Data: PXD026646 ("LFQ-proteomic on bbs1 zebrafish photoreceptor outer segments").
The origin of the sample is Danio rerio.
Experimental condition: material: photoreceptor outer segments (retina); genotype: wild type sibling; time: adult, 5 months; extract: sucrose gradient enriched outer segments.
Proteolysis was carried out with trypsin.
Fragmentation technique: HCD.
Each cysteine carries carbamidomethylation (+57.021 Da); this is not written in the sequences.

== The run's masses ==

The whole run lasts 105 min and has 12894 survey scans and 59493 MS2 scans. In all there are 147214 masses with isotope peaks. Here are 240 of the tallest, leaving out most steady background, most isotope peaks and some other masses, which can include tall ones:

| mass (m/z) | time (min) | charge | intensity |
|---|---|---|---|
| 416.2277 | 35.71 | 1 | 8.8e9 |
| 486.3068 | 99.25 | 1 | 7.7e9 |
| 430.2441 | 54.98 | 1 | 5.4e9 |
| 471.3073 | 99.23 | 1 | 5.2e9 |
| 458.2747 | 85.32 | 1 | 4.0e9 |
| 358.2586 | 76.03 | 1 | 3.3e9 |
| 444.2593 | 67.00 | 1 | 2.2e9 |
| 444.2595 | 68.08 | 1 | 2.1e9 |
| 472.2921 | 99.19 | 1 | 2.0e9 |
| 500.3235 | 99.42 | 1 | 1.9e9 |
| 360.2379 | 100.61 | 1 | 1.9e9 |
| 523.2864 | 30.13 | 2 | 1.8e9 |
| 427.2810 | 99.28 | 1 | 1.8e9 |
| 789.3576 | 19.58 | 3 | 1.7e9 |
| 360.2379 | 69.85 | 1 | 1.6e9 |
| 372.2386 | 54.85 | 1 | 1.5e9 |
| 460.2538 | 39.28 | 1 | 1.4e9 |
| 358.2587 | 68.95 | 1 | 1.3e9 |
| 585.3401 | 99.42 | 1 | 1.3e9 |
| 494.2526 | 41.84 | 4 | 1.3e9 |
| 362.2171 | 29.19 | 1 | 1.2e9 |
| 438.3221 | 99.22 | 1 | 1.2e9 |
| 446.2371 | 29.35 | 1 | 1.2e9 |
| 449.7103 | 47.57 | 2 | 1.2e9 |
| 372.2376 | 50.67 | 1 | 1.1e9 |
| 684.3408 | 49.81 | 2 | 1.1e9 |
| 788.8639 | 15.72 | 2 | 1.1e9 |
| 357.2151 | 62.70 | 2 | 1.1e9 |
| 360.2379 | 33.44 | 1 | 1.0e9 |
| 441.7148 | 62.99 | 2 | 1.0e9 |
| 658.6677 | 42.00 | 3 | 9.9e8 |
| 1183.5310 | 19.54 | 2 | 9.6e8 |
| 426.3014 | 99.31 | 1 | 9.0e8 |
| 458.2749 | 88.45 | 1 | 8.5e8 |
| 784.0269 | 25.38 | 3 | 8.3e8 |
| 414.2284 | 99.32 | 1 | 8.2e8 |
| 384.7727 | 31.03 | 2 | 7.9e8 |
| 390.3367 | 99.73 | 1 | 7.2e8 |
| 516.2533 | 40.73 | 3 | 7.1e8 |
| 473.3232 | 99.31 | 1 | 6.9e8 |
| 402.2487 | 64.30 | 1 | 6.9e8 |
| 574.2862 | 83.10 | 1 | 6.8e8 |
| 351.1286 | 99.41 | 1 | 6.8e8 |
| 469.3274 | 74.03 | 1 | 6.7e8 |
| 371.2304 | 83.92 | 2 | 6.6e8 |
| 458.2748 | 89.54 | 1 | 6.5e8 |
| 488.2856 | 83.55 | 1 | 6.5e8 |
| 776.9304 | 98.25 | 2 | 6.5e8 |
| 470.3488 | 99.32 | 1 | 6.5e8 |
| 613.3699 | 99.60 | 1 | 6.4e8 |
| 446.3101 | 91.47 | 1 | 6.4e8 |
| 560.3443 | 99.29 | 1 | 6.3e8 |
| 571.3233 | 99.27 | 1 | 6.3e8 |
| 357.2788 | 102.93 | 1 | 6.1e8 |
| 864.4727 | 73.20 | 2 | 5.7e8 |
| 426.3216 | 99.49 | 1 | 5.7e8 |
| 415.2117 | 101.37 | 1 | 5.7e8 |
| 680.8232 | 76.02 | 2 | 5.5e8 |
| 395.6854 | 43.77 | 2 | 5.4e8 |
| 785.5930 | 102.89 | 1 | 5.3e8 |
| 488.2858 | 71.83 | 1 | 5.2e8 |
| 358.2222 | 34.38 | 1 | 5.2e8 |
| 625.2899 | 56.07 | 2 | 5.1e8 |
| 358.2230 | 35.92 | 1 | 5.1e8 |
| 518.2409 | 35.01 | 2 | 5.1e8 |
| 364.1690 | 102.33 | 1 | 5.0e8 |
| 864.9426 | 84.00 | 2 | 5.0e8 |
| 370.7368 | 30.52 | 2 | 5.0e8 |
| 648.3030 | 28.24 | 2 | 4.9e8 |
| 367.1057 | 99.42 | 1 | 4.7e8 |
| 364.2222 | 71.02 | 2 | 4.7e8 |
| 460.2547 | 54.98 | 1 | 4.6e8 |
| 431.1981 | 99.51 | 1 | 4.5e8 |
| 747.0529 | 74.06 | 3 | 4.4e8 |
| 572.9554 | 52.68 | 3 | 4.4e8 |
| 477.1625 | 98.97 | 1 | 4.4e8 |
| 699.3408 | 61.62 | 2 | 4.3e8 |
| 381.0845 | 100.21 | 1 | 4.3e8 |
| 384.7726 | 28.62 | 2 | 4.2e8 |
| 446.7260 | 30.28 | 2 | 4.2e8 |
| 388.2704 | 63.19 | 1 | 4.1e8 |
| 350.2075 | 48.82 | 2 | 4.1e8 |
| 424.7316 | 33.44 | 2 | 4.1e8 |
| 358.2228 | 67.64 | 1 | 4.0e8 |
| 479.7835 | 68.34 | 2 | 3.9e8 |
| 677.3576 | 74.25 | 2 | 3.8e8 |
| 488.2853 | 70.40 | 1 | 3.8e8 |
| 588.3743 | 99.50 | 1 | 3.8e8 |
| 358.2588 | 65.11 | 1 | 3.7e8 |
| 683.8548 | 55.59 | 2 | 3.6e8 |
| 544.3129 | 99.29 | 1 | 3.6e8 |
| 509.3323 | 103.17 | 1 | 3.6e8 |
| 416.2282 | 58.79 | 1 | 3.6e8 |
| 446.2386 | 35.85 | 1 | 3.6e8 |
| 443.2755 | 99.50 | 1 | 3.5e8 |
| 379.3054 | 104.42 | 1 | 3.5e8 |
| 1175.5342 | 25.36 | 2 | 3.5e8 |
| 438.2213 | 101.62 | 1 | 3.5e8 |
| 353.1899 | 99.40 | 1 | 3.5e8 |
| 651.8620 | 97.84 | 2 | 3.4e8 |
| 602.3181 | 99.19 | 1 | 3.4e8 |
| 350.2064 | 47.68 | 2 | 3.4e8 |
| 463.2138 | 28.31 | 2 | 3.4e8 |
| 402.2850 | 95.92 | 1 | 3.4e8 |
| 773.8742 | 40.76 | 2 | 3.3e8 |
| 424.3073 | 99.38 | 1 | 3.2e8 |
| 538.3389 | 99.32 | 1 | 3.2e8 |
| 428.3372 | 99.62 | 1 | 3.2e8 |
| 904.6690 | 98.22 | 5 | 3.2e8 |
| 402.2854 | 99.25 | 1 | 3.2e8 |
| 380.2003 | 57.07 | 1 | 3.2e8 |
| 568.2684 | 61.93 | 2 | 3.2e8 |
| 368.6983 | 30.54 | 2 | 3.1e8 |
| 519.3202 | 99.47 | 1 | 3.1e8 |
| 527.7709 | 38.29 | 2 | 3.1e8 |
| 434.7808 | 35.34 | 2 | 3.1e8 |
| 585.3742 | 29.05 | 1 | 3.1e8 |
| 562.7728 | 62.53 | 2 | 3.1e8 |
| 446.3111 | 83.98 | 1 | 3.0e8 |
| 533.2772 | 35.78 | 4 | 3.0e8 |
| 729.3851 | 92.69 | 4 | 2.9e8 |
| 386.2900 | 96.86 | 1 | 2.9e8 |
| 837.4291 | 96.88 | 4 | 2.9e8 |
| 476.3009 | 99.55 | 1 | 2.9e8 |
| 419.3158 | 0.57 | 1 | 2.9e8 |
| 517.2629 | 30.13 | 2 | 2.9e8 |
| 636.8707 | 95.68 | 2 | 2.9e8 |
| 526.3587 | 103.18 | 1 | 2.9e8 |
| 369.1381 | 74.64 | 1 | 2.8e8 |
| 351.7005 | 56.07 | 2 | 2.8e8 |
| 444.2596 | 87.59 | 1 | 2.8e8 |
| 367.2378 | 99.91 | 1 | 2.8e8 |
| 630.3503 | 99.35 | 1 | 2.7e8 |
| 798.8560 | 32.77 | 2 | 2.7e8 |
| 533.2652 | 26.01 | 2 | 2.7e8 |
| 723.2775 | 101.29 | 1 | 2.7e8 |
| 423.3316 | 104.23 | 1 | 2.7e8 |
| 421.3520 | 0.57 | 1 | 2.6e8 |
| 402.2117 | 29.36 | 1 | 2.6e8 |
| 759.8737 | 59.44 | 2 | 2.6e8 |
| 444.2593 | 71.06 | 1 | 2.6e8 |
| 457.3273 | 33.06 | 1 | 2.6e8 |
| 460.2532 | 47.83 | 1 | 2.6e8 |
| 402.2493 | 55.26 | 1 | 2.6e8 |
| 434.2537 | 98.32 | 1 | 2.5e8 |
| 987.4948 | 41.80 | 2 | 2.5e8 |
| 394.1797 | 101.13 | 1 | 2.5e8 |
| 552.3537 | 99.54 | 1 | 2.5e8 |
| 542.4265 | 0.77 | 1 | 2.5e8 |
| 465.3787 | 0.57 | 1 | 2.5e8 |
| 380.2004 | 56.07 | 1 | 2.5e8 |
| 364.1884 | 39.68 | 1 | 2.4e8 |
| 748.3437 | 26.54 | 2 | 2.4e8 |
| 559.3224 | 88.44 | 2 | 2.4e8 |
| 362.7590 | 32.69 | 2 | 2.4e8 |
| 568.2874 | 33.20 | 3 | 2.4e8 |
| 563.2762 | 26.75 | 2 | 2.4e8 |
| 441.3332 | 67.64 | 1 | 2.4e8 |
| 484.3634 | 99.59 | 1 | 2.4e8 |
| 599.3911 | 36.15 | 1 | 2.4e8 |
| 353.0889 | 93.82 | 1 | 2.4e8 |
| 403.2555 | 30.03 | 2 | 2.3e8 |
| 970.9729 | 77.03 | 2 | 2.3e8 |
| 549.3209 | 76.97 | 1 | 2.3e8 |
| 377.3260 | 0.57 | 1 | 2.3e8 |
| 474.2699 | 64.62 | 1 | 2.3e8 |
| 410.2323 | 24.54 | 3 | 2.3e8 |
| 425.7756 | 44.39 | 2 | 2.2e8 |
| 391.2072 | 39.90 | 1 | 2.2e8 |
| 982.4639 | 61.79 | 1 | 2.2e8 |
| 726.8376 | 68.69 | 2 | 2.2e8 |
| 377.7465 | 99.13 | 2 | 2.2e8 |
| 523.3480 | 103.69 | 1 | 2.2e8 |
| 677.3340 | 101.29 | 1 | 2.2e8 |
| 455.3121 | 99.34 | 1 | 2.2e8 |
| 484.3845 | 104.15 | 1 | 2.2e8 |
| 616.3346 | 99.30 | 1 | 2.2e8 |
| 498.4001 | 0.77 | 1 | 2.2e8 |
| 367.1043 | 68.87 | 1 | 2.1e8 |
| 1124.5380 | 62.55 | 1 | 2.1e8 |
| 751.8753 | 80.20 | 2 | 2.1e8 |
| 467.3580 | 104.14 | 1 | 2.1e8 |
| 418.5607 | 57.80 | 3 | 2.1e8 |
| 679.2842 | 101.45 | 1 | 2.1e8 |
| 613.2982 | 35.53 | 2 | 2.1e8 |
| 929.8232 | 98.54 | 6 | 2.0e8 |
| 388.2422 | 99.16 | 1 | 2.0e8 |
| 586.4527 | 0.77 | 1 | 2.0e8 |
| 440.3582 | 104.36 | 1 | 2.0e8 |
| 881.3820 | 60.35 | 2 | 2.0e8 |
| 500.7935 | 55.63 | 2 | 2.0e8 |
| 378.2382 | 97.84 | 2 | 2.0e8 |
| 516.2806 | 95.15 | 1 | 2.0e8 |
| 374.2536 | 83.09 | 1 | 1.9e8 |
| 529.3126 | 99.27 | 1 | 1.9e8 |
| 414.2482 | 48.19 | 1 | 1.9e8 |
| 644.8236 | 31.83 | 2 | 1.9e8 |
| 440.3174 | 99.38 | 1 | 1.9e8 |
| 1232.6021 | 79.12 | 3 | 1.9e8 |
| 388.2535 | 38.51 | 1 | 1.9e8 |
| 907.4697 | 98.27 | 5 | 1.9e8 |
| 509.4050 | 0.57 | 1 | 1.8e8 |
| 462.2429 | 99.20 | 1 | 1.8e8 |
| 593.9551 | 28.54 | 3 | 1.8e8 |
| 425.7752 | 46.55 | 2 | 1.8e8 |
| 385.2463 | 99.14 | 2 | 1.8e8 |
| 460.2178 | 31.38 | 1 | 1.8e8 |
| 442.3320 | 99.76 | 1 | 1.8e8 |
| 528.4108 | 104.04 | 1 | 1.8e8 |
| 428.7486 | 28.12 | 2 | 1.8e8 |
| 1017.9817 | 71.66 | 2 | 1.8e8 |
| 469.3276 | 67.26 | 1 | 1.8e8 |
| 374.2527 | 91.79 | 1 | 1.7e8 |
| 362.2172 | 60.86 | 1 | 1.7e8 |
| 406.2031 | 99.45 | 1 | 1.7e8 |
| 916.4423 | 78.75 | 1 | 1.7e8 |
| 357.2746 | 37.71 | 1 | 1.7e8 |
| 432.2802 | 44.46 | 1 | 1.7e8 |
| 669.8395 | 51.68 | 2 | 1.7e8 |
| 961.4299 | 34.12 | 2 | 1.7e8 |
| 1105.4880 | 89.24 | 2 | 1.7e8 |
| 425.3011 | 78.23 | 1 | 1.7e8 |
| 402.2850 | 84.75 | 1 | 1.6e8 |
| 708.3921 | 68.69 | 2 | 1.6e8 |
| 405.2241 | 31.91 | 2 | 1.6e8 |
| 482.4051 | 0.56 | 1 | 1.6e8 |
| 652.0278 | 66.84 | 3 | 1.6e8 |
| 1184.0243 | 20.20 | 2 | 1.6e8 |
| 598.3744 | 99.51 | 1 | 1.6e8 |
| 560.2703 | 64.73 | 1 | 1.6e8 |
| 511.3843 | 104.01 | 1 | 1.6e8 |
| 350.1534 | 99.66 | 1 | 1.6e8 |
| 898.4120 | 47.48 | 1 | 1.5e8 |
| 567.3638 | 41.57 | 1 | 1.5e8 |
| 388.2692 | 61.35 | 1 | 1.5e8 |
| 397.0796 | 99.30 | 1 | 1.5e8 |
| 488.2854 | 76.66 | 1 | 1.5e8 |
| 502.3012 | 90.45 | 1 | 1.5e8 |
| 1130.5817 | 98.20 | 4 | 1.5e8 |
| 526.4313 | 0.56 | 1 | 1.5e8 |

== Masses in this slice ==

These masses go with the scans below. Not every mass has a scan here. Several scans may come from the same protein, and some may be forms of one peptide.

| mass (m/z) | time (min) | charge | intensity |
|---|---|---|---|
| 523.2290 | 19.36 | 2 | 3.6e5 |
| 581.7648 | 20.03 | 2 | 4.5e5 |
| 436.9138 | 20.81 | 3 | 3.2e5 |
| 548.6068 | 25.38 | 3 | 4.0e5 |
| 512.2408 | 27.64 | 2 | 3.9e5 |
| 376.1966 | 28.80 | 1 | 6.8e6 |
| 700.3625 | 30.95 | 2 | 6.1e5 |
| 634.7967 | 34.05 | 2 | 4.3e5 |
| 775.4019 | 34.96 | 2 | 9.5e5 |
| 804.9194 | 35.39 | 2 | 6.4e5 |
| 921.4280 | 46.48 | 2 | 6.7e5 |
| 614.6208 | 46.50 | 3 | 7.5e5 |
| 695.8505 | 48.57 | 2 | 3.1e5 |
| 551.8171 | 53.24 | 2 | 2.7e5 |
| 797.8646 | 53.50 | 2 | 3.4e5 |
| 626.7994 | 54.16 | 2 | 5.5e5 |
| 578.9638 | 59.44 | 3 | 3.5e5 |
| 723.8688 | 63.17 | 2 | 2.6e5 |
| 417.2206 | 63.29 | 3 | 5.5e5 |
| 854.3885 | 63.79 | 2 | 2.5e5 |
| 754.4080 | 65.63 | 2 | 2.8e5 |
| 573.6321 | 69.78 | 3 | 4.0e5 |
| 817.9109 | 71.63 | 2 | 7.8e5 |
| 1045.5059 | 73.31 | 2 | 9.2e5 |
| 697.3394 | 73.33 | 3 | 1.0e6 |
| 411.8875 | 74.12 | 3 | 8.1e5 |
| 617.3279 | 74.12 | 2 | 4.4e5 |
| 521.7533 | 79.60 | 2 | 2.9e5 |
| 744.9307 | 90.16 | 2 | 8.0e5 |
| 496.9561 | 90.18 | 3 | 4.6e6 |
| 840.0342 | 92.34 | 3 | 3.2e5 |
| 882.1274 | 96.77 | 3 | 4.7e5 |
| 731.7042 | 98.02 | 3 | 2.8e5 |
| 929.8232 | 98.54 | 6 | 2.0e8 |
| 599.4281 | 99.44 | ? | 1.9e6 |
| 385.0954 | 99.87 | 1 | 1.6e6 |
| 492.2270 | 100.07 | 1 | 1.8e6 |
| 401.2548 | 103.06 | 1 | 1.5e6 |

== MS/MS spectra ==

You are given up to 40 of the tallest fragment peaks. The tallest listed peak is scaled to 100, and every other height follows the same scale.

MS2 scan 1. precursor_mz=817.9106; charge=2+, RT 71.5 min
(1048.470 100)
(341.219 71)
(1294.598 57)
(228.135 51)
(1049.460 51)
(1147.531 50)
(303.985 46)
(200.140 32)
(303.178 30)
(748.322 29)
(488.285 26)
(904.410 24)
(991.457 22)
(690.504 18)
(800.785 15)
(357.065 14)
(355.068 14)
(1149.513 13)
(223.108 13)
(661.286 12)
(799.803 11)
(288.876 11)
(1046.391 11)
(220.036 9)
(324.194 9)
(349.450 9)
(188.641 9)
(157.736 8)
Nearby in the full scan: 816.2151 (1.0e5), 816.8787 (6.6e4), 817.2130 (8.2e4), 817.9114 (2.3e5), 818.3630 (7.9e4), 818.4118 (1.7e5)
Proposed sequence: NLLFVGSGVSGGEDGAR - high, 99%
Peaks accounted for:
303.178 → y3
661.286 → y7
748.322 → y8
904.410 → y10
991.457 → y11
1048.470 → y12
1147.531 → y13
1294.598 → y14
228.135 → b2
341.219 → b3
488.285 → b4
324.194 → b3-NH3
200.140 → a2

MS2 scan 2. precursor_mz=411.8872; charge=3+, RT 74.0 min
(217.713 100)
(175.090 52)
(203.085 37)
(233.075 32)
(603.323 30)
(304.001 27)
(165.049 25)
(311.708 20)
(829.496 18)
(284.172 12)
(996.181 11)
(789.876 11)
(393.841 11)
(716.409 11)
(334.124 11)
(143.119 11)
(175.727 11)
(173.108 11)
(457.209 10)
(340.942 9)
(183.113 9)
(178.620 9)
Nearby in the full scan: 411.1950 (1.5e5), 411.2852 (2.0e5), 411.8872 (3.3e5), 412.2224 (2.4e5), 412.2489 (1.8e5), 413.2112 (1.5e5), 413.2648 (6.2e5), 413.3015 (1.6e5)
Proposed sequence: AMAMLIATFHK - high, 99%
Peaks accounted for:
284.172 → y2
603.323 → y5
716.409 → y6
829.496 → y7
203.085 → b2
175.090 → a2
334.124 → int MAM

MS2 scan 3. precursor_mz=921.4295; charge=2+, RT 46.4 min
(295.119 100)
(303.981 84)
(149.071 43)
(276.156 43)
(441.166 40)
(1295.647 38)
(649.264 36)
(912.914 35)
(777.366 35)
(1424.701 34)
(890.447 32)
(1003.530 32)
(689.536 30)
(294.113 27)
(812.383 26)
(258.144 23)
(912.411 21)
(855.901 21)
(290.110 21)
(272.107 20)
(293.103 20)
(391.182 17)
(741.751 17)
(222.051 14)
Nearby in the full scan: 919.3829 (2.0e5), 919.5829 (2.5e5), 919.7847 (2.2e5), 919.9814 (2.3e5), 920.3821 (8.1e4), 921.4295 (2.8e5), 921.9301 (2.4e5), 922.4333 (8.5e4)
Proposed sequence: MSAQEYELIKEEDEK - high, 99%
Peaks accounted for:
276.156 → y2
391.182 → y3
649.264 → y5
777.366 → y6
890.447 → y7
1003.530 → y8
1295.647 → y10
1424.701 → y11
812.383 → y13^2+
855.901 → y14^2+
258.144 → y2-H2O
272.107 → b3-H2O
912.411 → parent-H2O^2+
912.914 → parent-NH3^2+

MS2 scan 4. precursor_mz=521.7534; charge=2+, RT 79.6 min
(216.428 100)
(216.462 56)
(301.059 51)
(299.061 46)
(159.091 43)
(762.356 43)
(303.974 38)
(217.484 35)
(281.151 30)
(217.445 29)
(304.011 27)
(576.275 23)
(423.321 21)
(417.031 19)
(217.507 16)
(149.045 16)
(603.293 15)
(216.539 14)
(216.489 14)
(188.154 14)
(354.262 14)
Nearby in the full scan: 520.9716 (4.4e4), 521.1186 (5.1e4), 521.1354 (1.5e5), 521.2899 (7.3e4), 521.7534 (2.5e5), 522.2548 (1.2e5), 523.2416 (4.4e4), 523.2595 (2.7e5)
Proposed sequence: KDGFQWYV - fairly high, 90%
Peaks accounted for:
281.151 → y2
576.275 → b5
762.356 → b6
159.091 → W immonium

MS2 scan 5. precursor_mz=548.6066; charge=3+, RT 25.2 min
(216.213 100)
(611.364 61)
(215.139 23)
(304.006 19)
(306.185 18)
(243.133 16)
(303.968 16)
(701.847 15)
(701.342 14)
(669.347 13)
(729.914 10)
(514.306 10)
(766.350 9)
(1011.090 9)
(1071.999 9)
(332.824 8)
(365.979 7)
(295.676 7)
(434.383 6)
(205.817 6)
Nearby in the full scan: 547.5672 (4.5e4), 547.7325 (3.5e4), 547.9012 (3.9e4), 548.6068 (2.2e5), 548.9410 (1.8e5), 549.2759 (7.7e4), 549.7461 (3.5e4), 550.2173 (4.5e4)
Proposed sequence: LESM[+15.9949]DQEALPPNKR - low, 60%; else other - low, 40%
Peaks accounted for:
514.306 → y4
611.364 → y5
306.185 → y5^2+
701.342 → y12^2+
243.133 → b2
669.347 → y12-CH4SO^2+
215.139 → a2
701.847 → y12^2+ M+1

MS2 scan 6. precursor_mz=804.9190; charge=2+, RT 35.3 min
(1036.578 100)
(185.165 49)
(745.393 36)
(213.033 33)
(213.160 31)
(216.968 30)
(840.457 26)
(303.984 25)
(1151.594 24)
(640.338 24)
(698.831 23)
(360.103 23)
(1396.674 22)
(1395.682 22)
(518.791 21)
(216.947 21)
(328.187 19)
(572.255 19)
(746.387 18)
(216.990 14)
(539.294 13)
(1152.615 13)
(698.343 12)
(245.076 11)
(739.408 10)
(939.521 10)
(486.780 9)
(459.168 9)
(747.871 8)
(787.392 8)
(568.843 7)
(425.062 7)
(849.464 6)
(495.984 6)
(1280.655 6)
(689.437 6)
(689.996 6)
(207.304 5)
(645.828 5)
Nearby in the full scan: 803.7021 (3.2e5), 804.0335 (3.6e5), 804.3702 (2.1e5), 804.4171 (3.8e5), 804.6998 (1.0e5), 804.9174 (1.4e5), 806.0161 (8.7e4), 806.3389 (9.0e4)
Proposed sequence: IVDEDPVTVTHTGPK via the M+1 peak - high, 99%
Peaks accounted for:
539.294 → y5
640.338 → y6
739.408 → y7
840.457 → y8
939.521 → y9
1036.578 → y10
518.791 → y10^2+
1151.594 → y11
1280.655 → y12
1395.682 → y13
698.343 → y13^2+
747.871 → y14^2+
213.160 → b2
328.187 → b3
572.255 → b5
185.165 → a2
245.076 → int DE
360.103 → int DED
459.168 → int VDED
1396.674 → y13 M+1

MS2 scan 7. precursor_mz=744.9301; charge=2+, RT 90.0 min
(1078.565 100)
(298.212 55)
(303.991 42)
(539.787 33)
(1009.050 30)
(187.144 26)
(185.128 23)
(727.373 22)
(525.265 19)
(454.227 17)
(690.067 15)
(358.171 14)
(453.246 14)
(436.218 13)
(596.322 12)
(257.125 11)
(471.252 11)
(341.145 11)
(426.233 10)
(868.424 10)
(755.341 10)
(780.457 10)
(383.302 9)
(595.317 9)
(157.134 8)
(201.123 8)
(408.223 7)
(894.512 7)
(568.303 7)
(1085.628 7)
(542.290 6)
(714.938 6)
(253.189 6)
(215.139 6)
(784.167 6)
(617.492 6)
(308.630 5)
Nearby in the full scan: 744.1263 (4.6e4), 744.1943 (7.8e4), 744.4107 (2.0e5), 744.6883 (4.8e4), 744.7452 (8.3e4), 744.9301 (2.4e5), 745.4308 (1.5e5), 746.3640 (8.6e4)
Proposed sequence: IALLPLLQAEHDR - fairly high, 90%
Peaks accounted for:
755.341 → y6
868.424 → y7
1078.565 → y9
539.787 → y9^2+
596.322 → y10^2+
185.128 → b2
298.212 → b3
157.134 → a2

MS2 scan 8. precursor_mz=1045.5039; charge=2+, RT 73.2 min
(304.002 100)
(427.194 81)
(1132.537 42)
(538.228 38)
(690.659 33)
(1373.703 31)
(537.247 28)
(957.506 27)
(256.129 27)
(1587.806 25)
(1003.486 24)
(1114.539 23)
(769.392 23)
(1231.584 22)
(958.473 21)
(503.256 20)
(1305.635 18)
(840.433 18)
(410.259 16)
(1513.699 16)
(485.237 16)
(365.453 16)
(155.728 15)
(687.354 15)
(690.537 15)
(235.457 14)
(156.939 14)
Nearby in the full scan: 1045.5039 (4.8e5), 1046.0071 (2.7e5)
Proposed sequence: SSVQTAGDLVEYATIQPSSH - fairly high, 90%
Peaks accounted for:
427.194 → y4
769.392 → y7
840.433 → y8
1003.486 → y9
1132.537 → y10
1231.584 → y11
503.256 → b5
958.473 → b10
537.247 → y5-H2O
538.228 → y5-NH3
1114.539 → y10-H2O
256.129 → b3-H2O
485.237 → b5-H2O

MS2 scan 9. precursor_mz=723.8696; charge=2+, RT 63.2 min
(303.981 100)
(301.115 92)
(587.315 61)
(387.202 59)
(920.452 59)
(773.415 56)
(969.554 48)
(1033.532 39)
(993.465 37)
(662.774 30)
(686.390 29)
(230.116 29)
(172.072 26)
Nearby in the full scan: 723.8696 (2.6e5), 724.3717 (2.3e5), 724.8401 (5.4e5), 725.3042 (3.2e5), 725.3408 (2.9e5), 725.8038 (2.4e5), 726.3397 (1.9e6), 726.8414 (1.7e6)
Proposed sequence: NGEIIM[+15.9949]SVSLPDR - high, 99%
Peaks accounted for:
387.202 → y3
587.315 → y5
686.390 → y6
773.415 → y7
920.452 → y8
1033.532 → y9
172.072 → b2
301.115 → b3

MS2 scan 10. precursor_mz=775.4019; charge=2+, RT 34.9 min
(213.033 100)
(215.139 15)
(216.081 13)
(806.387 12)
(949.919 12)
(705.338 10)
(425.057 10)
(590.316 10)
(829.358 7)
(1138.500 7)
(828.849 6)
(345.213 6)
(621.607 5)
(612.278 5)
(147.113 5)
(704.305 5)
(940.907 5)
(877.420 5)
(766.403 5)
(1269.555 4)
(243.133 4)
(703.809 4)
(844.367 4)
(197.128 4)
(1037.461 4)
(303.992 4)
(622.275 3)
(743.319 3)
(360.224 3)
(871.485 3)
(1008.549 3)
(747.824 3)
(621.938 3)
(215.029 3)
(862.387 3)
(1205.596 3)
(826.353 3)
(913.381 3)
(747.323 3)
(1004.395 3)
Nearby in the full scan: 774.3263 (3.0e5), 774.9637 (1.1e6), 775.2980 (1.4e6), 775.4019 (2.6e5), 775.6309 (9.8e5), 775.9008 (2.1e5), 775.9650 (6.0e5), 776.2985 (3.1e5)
Proposed sequence: EINNAHAILNDPTK - fairly high, 90%
Peaks accounted for:
147.113 → y1
345.213 → y3
871.485 → y8
1008.549 → y9
243.133 → b2
1205.596 → b11
215.139 → a2
766.403 → parent-H2O^2+

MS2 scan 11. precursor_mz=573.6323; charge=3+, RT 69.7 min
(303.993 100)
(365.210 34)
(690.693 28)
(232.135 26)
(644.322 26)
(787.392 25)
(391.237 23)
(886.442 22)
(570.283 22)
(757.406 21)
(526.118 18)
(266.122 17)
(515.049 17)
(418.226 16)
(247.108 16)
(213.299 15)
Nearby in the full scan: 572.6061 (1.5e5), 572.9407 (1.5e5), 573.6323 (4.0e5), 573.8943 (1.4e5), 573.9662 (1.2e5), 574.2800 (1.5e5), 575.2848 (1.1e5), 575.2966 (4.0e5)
Proposed sequence: MLRENLEEEAILMK - fairly high, 90%
Peaks accounted for:
391.237 → y3
644.322 → b5
757.406 → b6
886.442 → b7

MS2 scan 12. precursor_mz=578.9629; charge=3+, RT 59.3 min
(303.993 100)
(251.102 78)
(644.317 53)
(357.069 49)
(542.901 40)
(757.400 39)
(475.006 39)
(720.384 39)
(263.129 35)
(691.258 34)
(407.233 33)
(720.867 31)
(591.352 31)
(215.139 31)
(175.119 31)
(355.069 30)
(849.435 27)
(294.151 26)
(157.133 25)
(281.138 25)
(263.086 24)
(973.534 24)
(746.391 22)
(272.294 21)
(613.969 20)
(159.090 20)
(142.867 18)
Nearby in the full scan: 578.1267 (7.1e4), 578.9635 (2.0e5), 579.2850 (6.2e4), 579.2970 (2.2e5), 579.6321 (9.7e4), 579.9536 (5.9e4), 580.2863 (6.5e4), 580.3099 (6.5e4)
Against scan 11, the neutral mass is about 15.99 Da heavier. Recurring here: that scan's b5 and b6. Moved by the same mass: that scan's y3 to 407.233.
Proposed sequence: MLRENLEEEAILM[+15.9949]K - high, 99%
Peaks accounted for:
294.151 → y2
407.233 → y3
591.352 → y5
720.384 → y6
849.435 → y7
644.317 → b5
757.400 → b6

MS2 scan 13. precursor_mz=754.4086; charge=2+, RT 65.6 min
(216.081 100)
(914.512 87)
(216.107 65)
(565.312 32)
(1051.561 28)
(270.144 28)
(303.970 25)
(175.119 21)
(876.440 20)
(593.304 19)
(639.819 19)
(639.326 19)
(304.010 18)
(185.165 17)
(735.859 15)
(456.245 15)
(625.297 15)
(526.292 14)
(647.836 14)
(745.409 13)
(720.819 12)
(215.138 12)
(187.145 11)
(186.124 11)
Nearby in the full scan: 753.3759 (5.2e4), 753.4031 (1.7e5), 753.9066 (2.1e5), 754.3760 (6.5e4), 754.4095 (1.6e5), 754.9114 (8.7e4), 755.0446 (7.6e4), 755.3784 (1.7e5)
Proposed sequence: LVQDHPWLLTER via the M+1 peak - fairly high, 90%
Peaks accounted for:
175.119 → y1
914.512 → y7
1051.561 → y8
526.292 → y8^2+
647.836 → y10^2+
456.245 → b4
593.304 → b5
876.440 → b7
639.326 → y10-NH3^2+
185.165 → a2
565.312 → a5
187.145 → int LT-CO
215.138 → int LT

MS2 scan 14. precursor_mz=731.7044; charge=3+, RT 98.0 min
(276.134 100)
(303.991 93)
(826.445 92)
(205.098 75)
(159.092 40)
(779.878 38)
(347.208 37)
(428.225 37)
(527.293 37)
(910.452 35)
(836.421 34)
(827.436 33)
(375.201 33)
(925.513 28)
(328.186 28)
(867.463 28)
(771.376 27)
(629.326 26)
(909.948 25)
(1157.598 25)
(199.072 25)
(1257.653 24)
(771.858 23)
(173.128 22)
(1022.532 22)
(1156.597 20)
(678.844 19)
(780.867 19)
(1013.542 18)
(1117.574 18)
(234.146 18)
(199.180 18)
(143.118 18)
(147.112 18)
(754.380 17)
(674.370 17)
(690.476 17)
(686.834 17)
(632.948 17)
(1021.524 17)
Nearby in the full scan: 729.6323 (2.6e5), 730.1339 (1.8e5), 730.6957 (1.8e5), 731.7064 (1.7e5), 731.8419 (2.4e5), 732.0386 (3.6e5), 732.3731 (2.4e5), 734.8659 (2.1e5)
Proposed sequence: FGAVFLWDTGSSVGEIVGHSK - high, 99%
Peaks accounted for:
147.112 → y1
234.146 → y2
428.225 → y4
527.293 → y5
826.445 → y8
925.513 → y9
1156.597 → y12
1257.653 → y13
629.326 → y13^2+
686.834 → y14^2+
779.878 → y15^2+
836.421 → y16^2+
909.948 → y17^2+
205.098 → b2
276.134 → b3
375.201 → b4
771.376 → y15-NH3^2+
347.208 → a4
159.092 → W immonium
910.452 → y17^2+ M+1
1157.598 → y12 M+1

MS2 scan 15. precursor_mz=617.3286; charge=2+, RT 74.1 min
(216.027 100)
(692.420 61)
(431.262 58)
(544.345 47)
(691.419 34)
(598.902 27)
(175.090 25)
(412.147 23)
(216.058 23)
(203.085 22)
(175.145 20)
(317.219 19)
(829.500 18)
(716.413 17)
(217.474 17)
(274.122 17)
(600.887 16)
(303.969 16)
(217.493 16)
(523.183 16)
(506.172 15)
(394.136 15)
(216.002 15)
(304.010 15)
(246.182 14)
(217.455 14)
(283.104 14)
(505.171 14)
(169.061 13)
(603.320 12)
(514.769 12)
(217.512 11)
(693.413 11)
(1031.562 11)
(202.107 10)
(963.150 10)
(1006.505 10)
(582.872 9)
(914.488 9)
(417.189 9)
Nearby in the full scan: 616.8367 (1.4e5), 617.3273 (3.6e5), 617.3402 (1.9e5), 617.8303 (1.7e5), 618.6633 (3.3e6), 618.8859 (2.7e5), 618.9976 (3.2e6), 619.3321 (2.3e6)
The same neutral mass as scan 2, in a different charge state and at about the same time. Recurring here: that scan's b2, y5, y6 and y7.
Proposed sequence: AMAMLIATFHK - fairly high, 90%
Peaks accounted for:
603.320 → y5
716.413 → y6
829.500 → y7
1031.562 → y9
203.085 → b2
274.122 → b3
175.090 → a2

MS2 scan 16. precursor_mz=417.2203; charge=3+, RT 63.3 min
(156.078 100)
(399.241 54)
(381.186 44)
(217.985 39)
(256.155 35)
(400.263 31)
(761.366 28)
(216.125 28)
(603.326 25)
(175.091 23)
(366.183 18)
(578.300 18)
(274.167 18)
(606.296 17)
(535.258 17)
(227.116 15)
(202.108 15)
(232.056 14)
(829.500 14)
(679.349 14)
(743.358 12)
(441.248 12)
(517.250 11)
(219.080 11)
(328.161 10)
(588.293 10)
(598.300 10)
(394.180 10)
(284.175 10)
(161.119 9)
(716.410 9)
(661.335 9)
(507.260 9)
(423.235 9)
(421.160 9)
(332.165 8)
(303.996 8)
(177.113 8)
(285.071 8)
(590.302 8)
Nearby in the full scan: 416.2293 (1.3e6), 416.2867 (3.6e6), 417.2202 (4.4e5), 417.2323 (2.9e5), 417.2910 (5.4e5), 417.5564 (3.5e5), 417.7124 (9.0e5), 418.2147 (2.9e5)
Against scan 15, this peptide measures about 16.00 Da heavier. Recurring here: that scan's y5, y6 and y7. Shifted by that mass: that scan's b2 to 219.080.
Proposed sequence: AM[+15.9949]AMLIATFHK - medium, 65%; else AMAM[+15.9949]LIATFHK - very low, 20%
The peaks do not settle the modification site.
Peaks accounted for, assuming the first:
284.175 → y2
216.125 → y3^2+
603.326 → y5
716.410 → y6
829.500 → y7
219.080 → b2
421.160 → b4

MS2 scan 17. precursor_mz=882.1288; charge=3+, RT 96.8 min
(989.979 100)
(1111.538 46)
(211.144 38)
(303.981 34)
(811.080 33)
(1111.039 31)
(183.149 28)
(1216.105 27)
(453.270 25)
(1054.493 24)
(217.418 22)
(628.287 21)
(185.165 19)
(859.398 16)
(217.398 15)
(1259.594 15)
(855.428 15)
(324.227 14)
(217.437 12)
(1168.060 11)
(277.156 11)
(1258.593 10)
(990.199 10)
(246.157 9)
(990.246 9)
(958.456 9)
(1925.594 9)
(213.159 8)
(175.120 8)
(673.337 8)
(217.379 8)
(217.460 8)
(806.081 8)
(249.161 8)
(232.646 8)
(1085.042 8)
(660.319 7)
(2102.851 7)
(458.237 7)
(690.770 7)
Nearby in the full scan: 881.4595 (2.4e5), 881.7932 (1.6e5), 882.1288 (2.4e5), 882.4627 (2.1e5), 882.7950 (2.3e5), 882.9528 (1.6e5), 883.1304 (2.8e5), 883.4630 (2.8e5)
Proposed sequence: LVPLLEPGDIIIDGGNSEYRDTTR via the M+1 peak - fairly high, 90%
Peaks accounted for:
175.120 → y1
628.287 → y11^2+
855.428 → y15^2+
989.979 → y18^2+
1054.493 → y19^2+
1111.039 → y20^2+
1216.105 → y22^2+
811.080 → y22^3+
213.159 → b2
185.165 → a2
324.227 → int PLL
453.270 → int PLLE
1111.538 → y20^2+ M+1

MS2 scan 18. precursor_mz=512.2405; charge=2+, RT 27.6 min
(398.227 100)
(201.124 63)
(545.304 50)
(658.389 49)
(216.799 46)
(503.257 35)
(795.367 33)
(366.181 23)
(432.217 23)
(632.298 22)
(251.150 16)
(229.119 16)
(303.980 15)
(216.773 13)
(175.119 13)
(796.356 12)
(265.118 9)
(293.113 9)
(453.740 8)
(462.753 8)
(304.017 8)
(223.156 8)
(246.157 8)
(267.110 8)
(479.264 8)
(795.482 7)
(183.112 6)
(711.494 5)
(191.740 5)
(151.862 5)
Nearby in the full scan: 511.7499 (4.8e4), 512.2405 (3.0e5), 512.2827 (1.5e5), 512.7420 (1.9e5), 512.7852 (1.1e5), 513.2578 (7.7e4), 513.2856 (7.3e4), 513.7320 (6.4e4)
Proposed sequence: DIYEAGEAR - high, 99%
Peaks accounted for:
175.119 → y1
246.157 → y2
432.217 → y4
503.257 → y5
632.298 → y6
795.367 → y7
229.119 → b2
201.124 → a2

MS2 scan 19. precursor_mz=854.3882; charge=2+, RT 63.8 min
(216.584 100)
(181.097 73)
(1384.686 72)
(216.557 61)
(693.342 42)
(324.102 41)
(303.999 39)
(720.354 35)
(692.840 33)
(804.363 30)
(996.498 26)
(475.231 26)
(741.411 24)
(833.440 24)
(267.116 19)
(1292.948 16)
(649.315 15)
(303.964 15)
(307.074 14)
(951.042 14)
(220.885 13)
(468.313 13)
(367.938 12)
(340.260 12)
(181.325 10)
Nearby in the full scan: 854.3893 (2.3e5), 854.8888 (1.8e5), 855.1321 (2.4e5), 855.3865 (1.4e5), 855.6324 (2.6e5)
Proposed sequence: YCPSGFYIASGDVSGK - fairly high, 90%
Peaks accounted for:
649.315 → y7
720.354 → y8
833.440 → y9
996.498 → y10
1384.686 → y14
692.840 → y14^2+
324.102 → b2
693.342 → y14^2+ M+1

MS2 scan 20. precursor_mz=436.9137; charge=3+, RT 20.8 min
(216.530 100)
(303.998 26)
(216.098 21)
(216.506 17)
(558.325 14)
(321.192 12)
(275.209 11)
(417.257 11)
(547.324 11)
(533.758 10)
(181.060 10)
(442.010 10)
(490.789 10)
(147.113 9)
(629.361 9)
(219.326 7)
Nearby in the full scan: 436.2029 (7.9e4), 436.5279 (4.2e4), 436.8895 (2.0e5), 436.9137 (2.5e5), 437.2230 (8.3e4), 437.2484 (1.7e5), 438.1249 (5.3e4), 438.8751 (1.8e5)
Proposed sequence: SQLLTHAPADKK - high, 99%
Peaks accounted for:
147.113 → y1
275.209 → y2
558.325 → y5
629.361 → y6
547.324 → y10^2+
216.098 → b2

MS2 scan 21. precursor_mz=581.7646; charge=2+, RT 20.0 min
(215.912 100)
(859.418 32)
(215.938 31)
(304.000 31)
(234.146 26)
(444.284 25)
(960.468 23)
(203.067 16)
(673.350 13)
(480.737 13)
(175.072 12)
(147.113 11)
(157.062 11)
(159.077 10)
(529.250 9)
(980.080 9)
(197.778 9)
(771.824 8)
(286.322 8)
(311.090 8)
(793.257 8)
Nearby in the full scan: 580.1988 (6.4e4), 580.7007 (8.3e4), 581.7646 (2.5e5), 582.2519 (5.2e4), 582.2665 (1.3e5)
Proposed sequence: SDTGENDPISK - high, 99%
Peaks accounted for:
147.113 → y1
234.146 → y2
444.284 → y4
673.350 → y6
859.418 → y8
960.468 → y9
480.737 → y9^2+
203.067 → b2
529.250 → y10-H2O^2+
175.072 → a2
159.077 → int TG

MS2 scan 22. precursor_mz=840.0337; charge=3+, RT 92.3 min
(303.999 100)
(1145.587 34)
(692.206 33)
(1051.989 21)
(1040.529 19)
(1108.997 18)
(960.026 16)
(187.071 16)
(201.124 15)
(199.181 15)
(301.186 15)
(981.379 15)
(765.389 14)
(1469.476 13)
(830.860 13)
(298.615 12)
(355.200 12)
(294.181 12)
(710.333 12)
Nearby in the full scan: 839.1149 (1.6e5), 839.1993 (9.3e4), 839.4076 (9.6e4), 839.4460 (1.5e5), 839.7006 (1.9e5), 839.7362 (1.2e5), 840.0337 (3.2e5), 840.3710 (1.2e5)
Proposed sequence: GGGEDFEDSHGFLEFQNDEIFK via the M+1 peak - low, 60%; else other - low, 40%
Peaks accounted for:
294.181 → y2
765.389 → y6
1108.997 → y18^2+

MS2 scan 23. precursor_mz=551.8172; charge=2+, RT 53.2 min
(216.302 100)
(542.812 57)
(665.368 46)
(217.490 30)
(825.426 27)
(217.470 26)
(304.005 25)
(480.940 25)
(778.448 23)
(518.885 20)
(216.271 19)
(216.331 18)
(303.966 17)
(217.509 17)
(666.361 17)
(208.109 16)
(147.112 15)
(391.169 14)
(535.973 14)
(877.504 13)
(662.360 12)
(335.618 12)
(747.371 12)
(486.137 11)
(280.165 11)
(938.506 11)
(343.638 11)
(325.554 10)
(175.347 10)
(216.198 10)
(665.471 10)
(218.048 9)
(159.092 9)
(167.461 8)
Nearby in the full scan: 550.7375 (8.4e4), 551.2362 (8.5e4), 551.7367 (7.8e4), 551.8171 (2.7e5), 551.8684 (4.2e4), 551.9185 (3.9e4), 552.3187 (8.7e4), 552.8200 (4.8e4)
Proposed sequence: QPVLGANYIK - fairly high, 90%
Peaks accounted for:
147.112 → y1
665.368 → y6
778.448 → y7
877.504 → y8
208.109 → b2-H2O
662.360 → b7-H2O
825.426 → b8-H2O
938.506 → b9-H2O
542.812 → parent-H2O^2+

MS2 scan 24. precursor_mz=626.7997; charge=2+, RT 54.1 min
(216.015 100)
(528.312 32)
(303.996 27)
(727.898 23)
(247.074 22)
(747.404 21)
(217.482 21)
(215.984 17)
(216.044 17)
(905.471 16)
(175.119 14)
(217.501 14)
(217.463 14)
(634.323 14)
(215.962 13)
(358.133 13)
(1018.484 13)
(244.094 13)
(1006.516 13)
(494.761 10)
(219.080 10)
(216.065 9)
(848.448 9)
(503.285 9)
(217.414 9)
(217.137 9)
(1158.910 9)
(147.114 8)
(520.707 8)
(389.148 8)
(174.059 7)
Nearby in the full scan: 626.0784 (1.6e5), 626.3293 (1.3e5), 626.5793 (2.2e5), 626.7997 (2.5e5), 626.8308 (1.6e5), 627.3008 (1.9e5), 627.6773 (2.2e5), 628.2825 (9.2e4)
Proposed sequence: MDTGTIMEQVK - high, 99%
Peaks accounted for:
147.114 → y1
503.285 → y4
634.323 → y5
747.404 → y6
848.448 → y7
905.471 → y8
1006.516 → y9
247.074 → b2
494.761 → y9-H2O^2+
219.080 → a2
389.148 → int MEQ

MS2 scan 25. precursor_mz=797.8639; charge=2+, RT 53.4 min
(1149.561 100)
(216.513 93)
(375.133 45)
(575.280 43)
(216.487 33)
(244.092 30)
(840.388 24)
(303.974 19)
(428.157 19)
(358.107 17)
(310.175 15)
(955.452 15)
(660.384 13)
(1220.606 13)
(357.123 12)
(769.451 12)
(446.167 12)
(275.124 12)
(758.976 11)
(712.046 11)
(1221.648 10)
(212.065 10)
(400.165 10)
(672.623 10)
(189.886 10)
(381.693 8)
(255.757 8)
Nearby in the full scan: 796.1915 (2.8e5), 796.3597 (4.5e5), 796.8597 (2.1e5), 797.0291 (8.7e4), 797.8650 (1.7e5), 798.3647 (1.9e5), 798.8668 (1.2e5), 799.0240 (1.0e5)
Proposed sequence: QDMAPPGGYGPVDYK - fairly high, 90%
Peaks accounted for:
310.175 → y2
955.452 → y9
1149.561 → y11
575.280 → y11^2+
1220.606 → y12
244.092 → b2
375.133 → b3
446.167 → b4
357.123 → b3-H2O
358.107 → b3-NH3
428.157 → b4-H2O

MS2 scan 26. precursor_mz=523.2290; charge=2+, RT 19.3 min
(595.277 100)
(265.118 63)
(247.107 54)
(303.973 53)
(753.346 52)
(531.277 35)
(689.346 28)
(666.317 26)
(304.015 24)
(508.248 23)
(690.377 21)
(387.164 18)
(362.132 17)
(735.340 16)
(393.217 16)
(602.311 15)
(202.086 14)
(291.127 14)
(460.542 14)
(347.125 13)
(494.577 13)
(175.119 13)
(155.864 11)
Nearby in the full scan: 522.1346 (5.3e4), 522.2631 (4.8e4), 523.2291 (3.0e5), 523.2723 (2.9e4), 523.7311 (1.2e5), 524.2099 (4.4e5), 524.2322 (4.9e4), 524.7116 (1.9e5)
Proposed sequence: EYSASDM[+15.9949]VK - high, 99%
Peaks accounted for:
393.217 → y3
508.248 → y4
595.277 → y5
666.317 → y6
753.346 → y7
531.277 → y5-CH4SO
689.346 → y7-CH4SO
735.340 → y7-H2O
362.132 → b3-H2O
265.118 → a2

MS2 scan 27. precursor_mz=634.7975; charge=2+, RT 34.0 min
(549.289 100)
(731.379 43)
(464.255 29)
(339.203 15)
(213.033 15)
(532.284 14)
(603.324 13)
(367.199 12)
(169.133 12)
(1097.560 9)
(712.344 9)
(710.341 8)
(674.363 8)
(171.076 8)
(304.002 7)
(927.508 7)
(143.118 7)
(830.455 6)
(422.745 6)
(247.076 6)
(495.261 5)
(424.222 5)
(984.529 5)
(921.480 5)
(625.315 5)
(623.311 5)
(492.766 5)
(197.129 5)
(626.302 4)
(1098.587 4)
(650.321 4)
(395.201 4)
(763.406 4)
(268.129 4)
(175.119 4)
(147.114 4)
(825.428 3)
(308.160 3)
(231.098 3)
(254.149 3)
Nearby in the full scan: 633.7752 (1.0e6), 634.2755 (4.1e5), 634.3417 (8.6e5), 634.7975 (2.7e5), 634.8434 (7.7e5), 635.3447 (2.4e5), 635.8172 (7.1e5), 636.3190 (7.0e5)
Against scan 24, the neutral mass is about 16.00 Da heavier. Shared peaks include scan 24's b2 and y1. Moved by the same mass: scan 24's y5 to 650.321, y6 to 763.406, y8 to 921.480.
Proposed sequence: MDTGTIM[+15.9949]EQVK - fairly high, 90%
Peaks accounted for:
147.114 → y1
650.321 → y5
763.406 → y6
921.480 → y8
247.076 → b2
424.222 → y7-NH3^2+

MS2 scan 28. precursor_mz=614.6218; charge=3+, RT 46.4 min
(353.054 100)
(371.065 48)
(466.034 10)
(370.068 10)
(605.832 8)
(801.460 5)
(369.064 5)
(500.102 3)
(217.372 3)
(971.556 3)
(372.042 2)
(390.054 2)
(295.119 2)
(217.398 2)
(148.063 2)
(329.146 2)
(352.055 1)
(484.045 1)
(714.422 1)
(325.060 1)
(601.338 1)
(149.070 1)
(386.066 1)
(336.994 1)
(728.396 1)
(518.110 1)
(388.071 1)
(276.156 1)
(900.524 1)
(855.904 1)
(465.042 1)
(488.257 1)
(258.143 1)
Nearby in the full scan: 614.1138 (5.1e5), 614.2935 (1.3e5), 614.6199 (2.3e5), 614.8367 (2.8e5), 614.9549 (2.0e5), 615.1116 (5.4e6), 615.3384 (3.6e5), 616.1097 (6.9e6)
Proposed sequence: MSAQEYELIKEEDEK - low, 60%; else other - low, 40%
Peaks accounted for:
276.156 → y2
855.904 → y14^2+
258.143 → y2-H2O
Likely interfering peptide: QEAVSLLQGQR [z=2] - b3 329.146, y4 488.257, y5 601.338, y6 714.422, y7 801.460, y8 900.524

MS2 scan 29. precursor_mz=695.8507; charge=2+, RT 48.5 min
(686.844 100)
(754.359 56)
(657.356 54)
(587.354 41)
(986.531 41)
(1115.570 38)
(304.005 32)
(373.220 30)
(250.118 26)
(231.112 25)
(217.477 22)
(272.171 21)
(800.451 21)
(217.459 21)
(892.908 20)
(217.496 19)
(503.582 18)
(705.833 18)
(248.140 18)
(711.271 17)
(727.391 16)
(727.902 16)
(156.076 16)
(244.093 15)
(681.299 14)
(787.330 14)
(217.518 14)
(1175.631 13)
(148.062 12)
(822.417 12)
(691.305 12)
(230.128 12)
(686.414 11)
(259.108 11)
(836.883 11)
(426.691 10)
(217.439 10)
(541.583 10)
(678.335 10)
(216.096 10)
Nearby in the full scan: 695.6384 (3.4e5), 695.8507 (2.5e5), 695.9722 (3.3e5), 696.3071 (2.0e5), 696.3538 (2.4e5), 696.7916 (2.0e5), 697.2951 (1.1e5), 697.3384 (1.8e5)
Proposed sequence: QFEGENVTITPR - high, 99%
Peaks accounted for:
272.171 → y2
373.220 → y3
587.354 → y5
686.414 → y6
800.451 → y7
986.531 → y9
1115.570 → y10
259.108 → b2-NH3
787.330 → b7-NH3
248.140 → a2
686.844 → parent-H2O^2+

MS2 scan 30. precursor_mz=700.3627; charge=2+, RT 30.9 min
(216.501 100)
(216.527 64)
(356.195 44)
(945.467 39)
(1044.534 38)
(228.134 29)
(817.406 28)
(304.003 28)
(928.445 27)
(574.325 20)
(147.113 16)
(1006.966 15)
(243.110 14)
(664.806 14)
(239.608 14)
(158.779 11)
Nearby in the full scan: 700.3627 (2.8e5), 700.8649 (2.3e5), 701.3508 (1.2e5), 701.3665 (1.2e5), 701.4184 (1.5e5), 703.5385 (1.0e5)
Proposed sequence: LNQVQDQVNDVK - high, 99%
Peaks accounted for:
147.113 → y1
574.325 → y5
817.406 → y7
945.467 → y8
1044.534 → y9
228.134 → b2
356.195 → b3
928.445 → y8-NH3
243.110 → int NQ

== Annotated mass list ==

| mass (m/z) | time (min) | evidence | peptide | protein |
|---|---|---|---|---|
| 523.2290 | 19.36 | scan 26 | EYSASDM[+15.9949]VK | wdr1 |
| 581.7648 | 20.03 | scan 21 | SDTGENDPISK | slc8a1b |
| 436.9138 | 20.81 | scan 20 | SQLLTHAPADKK | aclya |
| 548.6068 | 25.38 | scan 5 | LESM[+15.9949]DQEALPPNKR (uncertain) | pdcb, if the peptide is right |
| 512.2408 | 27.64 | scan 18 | DIYEAGEAR | anxa4 |
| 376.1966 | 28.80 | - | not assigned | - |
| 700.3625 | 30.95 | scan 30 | LNQVQDQVNDVK | si:ch73-234b20.5 |
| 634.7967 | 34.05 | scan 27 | MDTGTIM[+15.9949]EQVK | timm13 |
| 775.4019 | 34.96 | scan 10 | EINNAHAILNDPTK | dnajc5aa |
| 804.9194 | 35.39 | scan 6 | IVDEDPVTVTHTGPK via the M+1 peak | pdcb |
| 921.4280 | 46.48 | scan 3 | MSAQEYELIKEEDEK | pdcb |
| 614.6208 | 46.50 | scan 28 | MSAQEYELIKEEDEK (uncertain) | pdcb, if the peptide is right |
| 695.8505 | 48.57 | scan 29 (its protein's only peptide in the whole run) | QFEGENVTITPR | lactb (rests on one peptide) |
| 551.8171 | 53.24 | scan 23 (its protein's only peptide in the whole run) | QPVLGANYIK | wbp2 (rests on one peptide) |
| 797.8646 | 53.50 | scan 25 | QDMAPPGGYGPVDYK | ndufa13 |
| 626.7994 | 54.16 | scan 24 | MDTGTIMEQVK | timm13 |
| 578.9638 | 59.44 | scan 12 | MLRENLEEEAILM[+15.9949]K | ndufa13 |
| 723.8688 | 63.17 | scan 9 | NGEIIM[+15.9949]SVSLPDR | acot7 |
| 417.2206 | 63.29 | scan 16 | AM[+15.9949]AMLIATFHK (site uncertain) | icn2 |
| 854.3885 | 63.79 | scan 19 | YCPSGFYIASGDVSGK | wdr1 |
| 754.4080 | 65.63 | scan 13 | LVQDHPWLLTER via the M+1 peak | aclya |
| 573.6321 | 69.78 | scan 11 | MLRENLEEEAILMK | ndufa13 |
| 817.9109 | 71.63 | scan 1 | NLLFVGSGVSGGEDGAR | pgd |
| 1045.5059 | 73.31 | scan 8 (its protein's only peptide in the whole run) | SSVQTAGDLVEYATIQPSSH | nectin1b (rests on one peptide) |
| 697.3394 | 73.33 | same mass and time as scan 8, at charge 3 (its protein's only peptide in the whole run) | SSVQTAGDLVEYATIQPSSH | nectin1b (rests on one peptide) |
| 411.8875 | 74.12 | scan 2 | AMAMLIATFHK | icn2 |
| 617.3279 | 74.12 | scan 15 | AMAMLIATFHK | icn2 |
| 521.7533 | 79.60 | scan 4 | KDGFQWYV | ndufa13 |
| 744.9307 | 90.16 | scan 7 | IALLPLLQAEHDR | ndufa13 |
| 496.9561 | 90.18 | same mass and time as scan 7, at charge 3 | IALLPLLQAEHDR | ndufa13 |
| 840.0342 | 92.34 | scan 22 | GGGEDFEDSHGFLEFQNDEIFK via the M+1 peak (uncertain) | slc8a1b, if the peptide is right |
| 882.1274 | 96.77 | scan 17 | LVPLLEPGDIIIDGGNSEYRDTTR via the M+1 peak | pgd |
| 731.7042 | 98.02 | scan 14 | FGAVFLWDTGSSVGEIVGHSK | wdr1 |
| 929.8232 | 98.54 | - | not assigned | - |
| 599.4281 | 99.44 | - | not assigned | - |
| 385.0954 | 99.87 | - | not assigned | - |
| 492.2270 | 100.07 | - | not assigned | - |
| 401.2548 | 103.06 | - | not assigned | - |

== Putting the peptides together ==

- Scans 1 and 17: 2 peptides of 6-phosphogluconate dehydrogenase, decarboxylating (pgd, F1Q883). These scans cover residues 116-139 and 148-164 of its 511 residues.
- Scans 3 and 6: 2 peptides of Pdc2 protein (pdcb, Q6DH10). These scans cover residues 29-43 and 91-105 of its 261 residues. Scans 5 and 28 may belong here too.
- Scans 4, 7, 11, 12 and 25: 4 peptides of NADH dehydrogenase [ubiquinone] 1 alpha subcomplex subunit 13 (ndufa13, Q6PC49). These scans cover residues 8-22, 69-81, 86-99 and 137-144 of its 144 residues.
- Scans 13 and 20: 2 peptides of ATP-citrate synthase isoform X1 (aclya, A0AC58ILN4). These scans cover residues 43-54 and 167-178 of its 1092 residues.
- Scans 14, 19 and 26: 3 peptides of WD repeat domain 1 (wdr1, Q7ZVQ3). These scans cover residues 66-81, 127-147 and 397-405 of its 606 residues.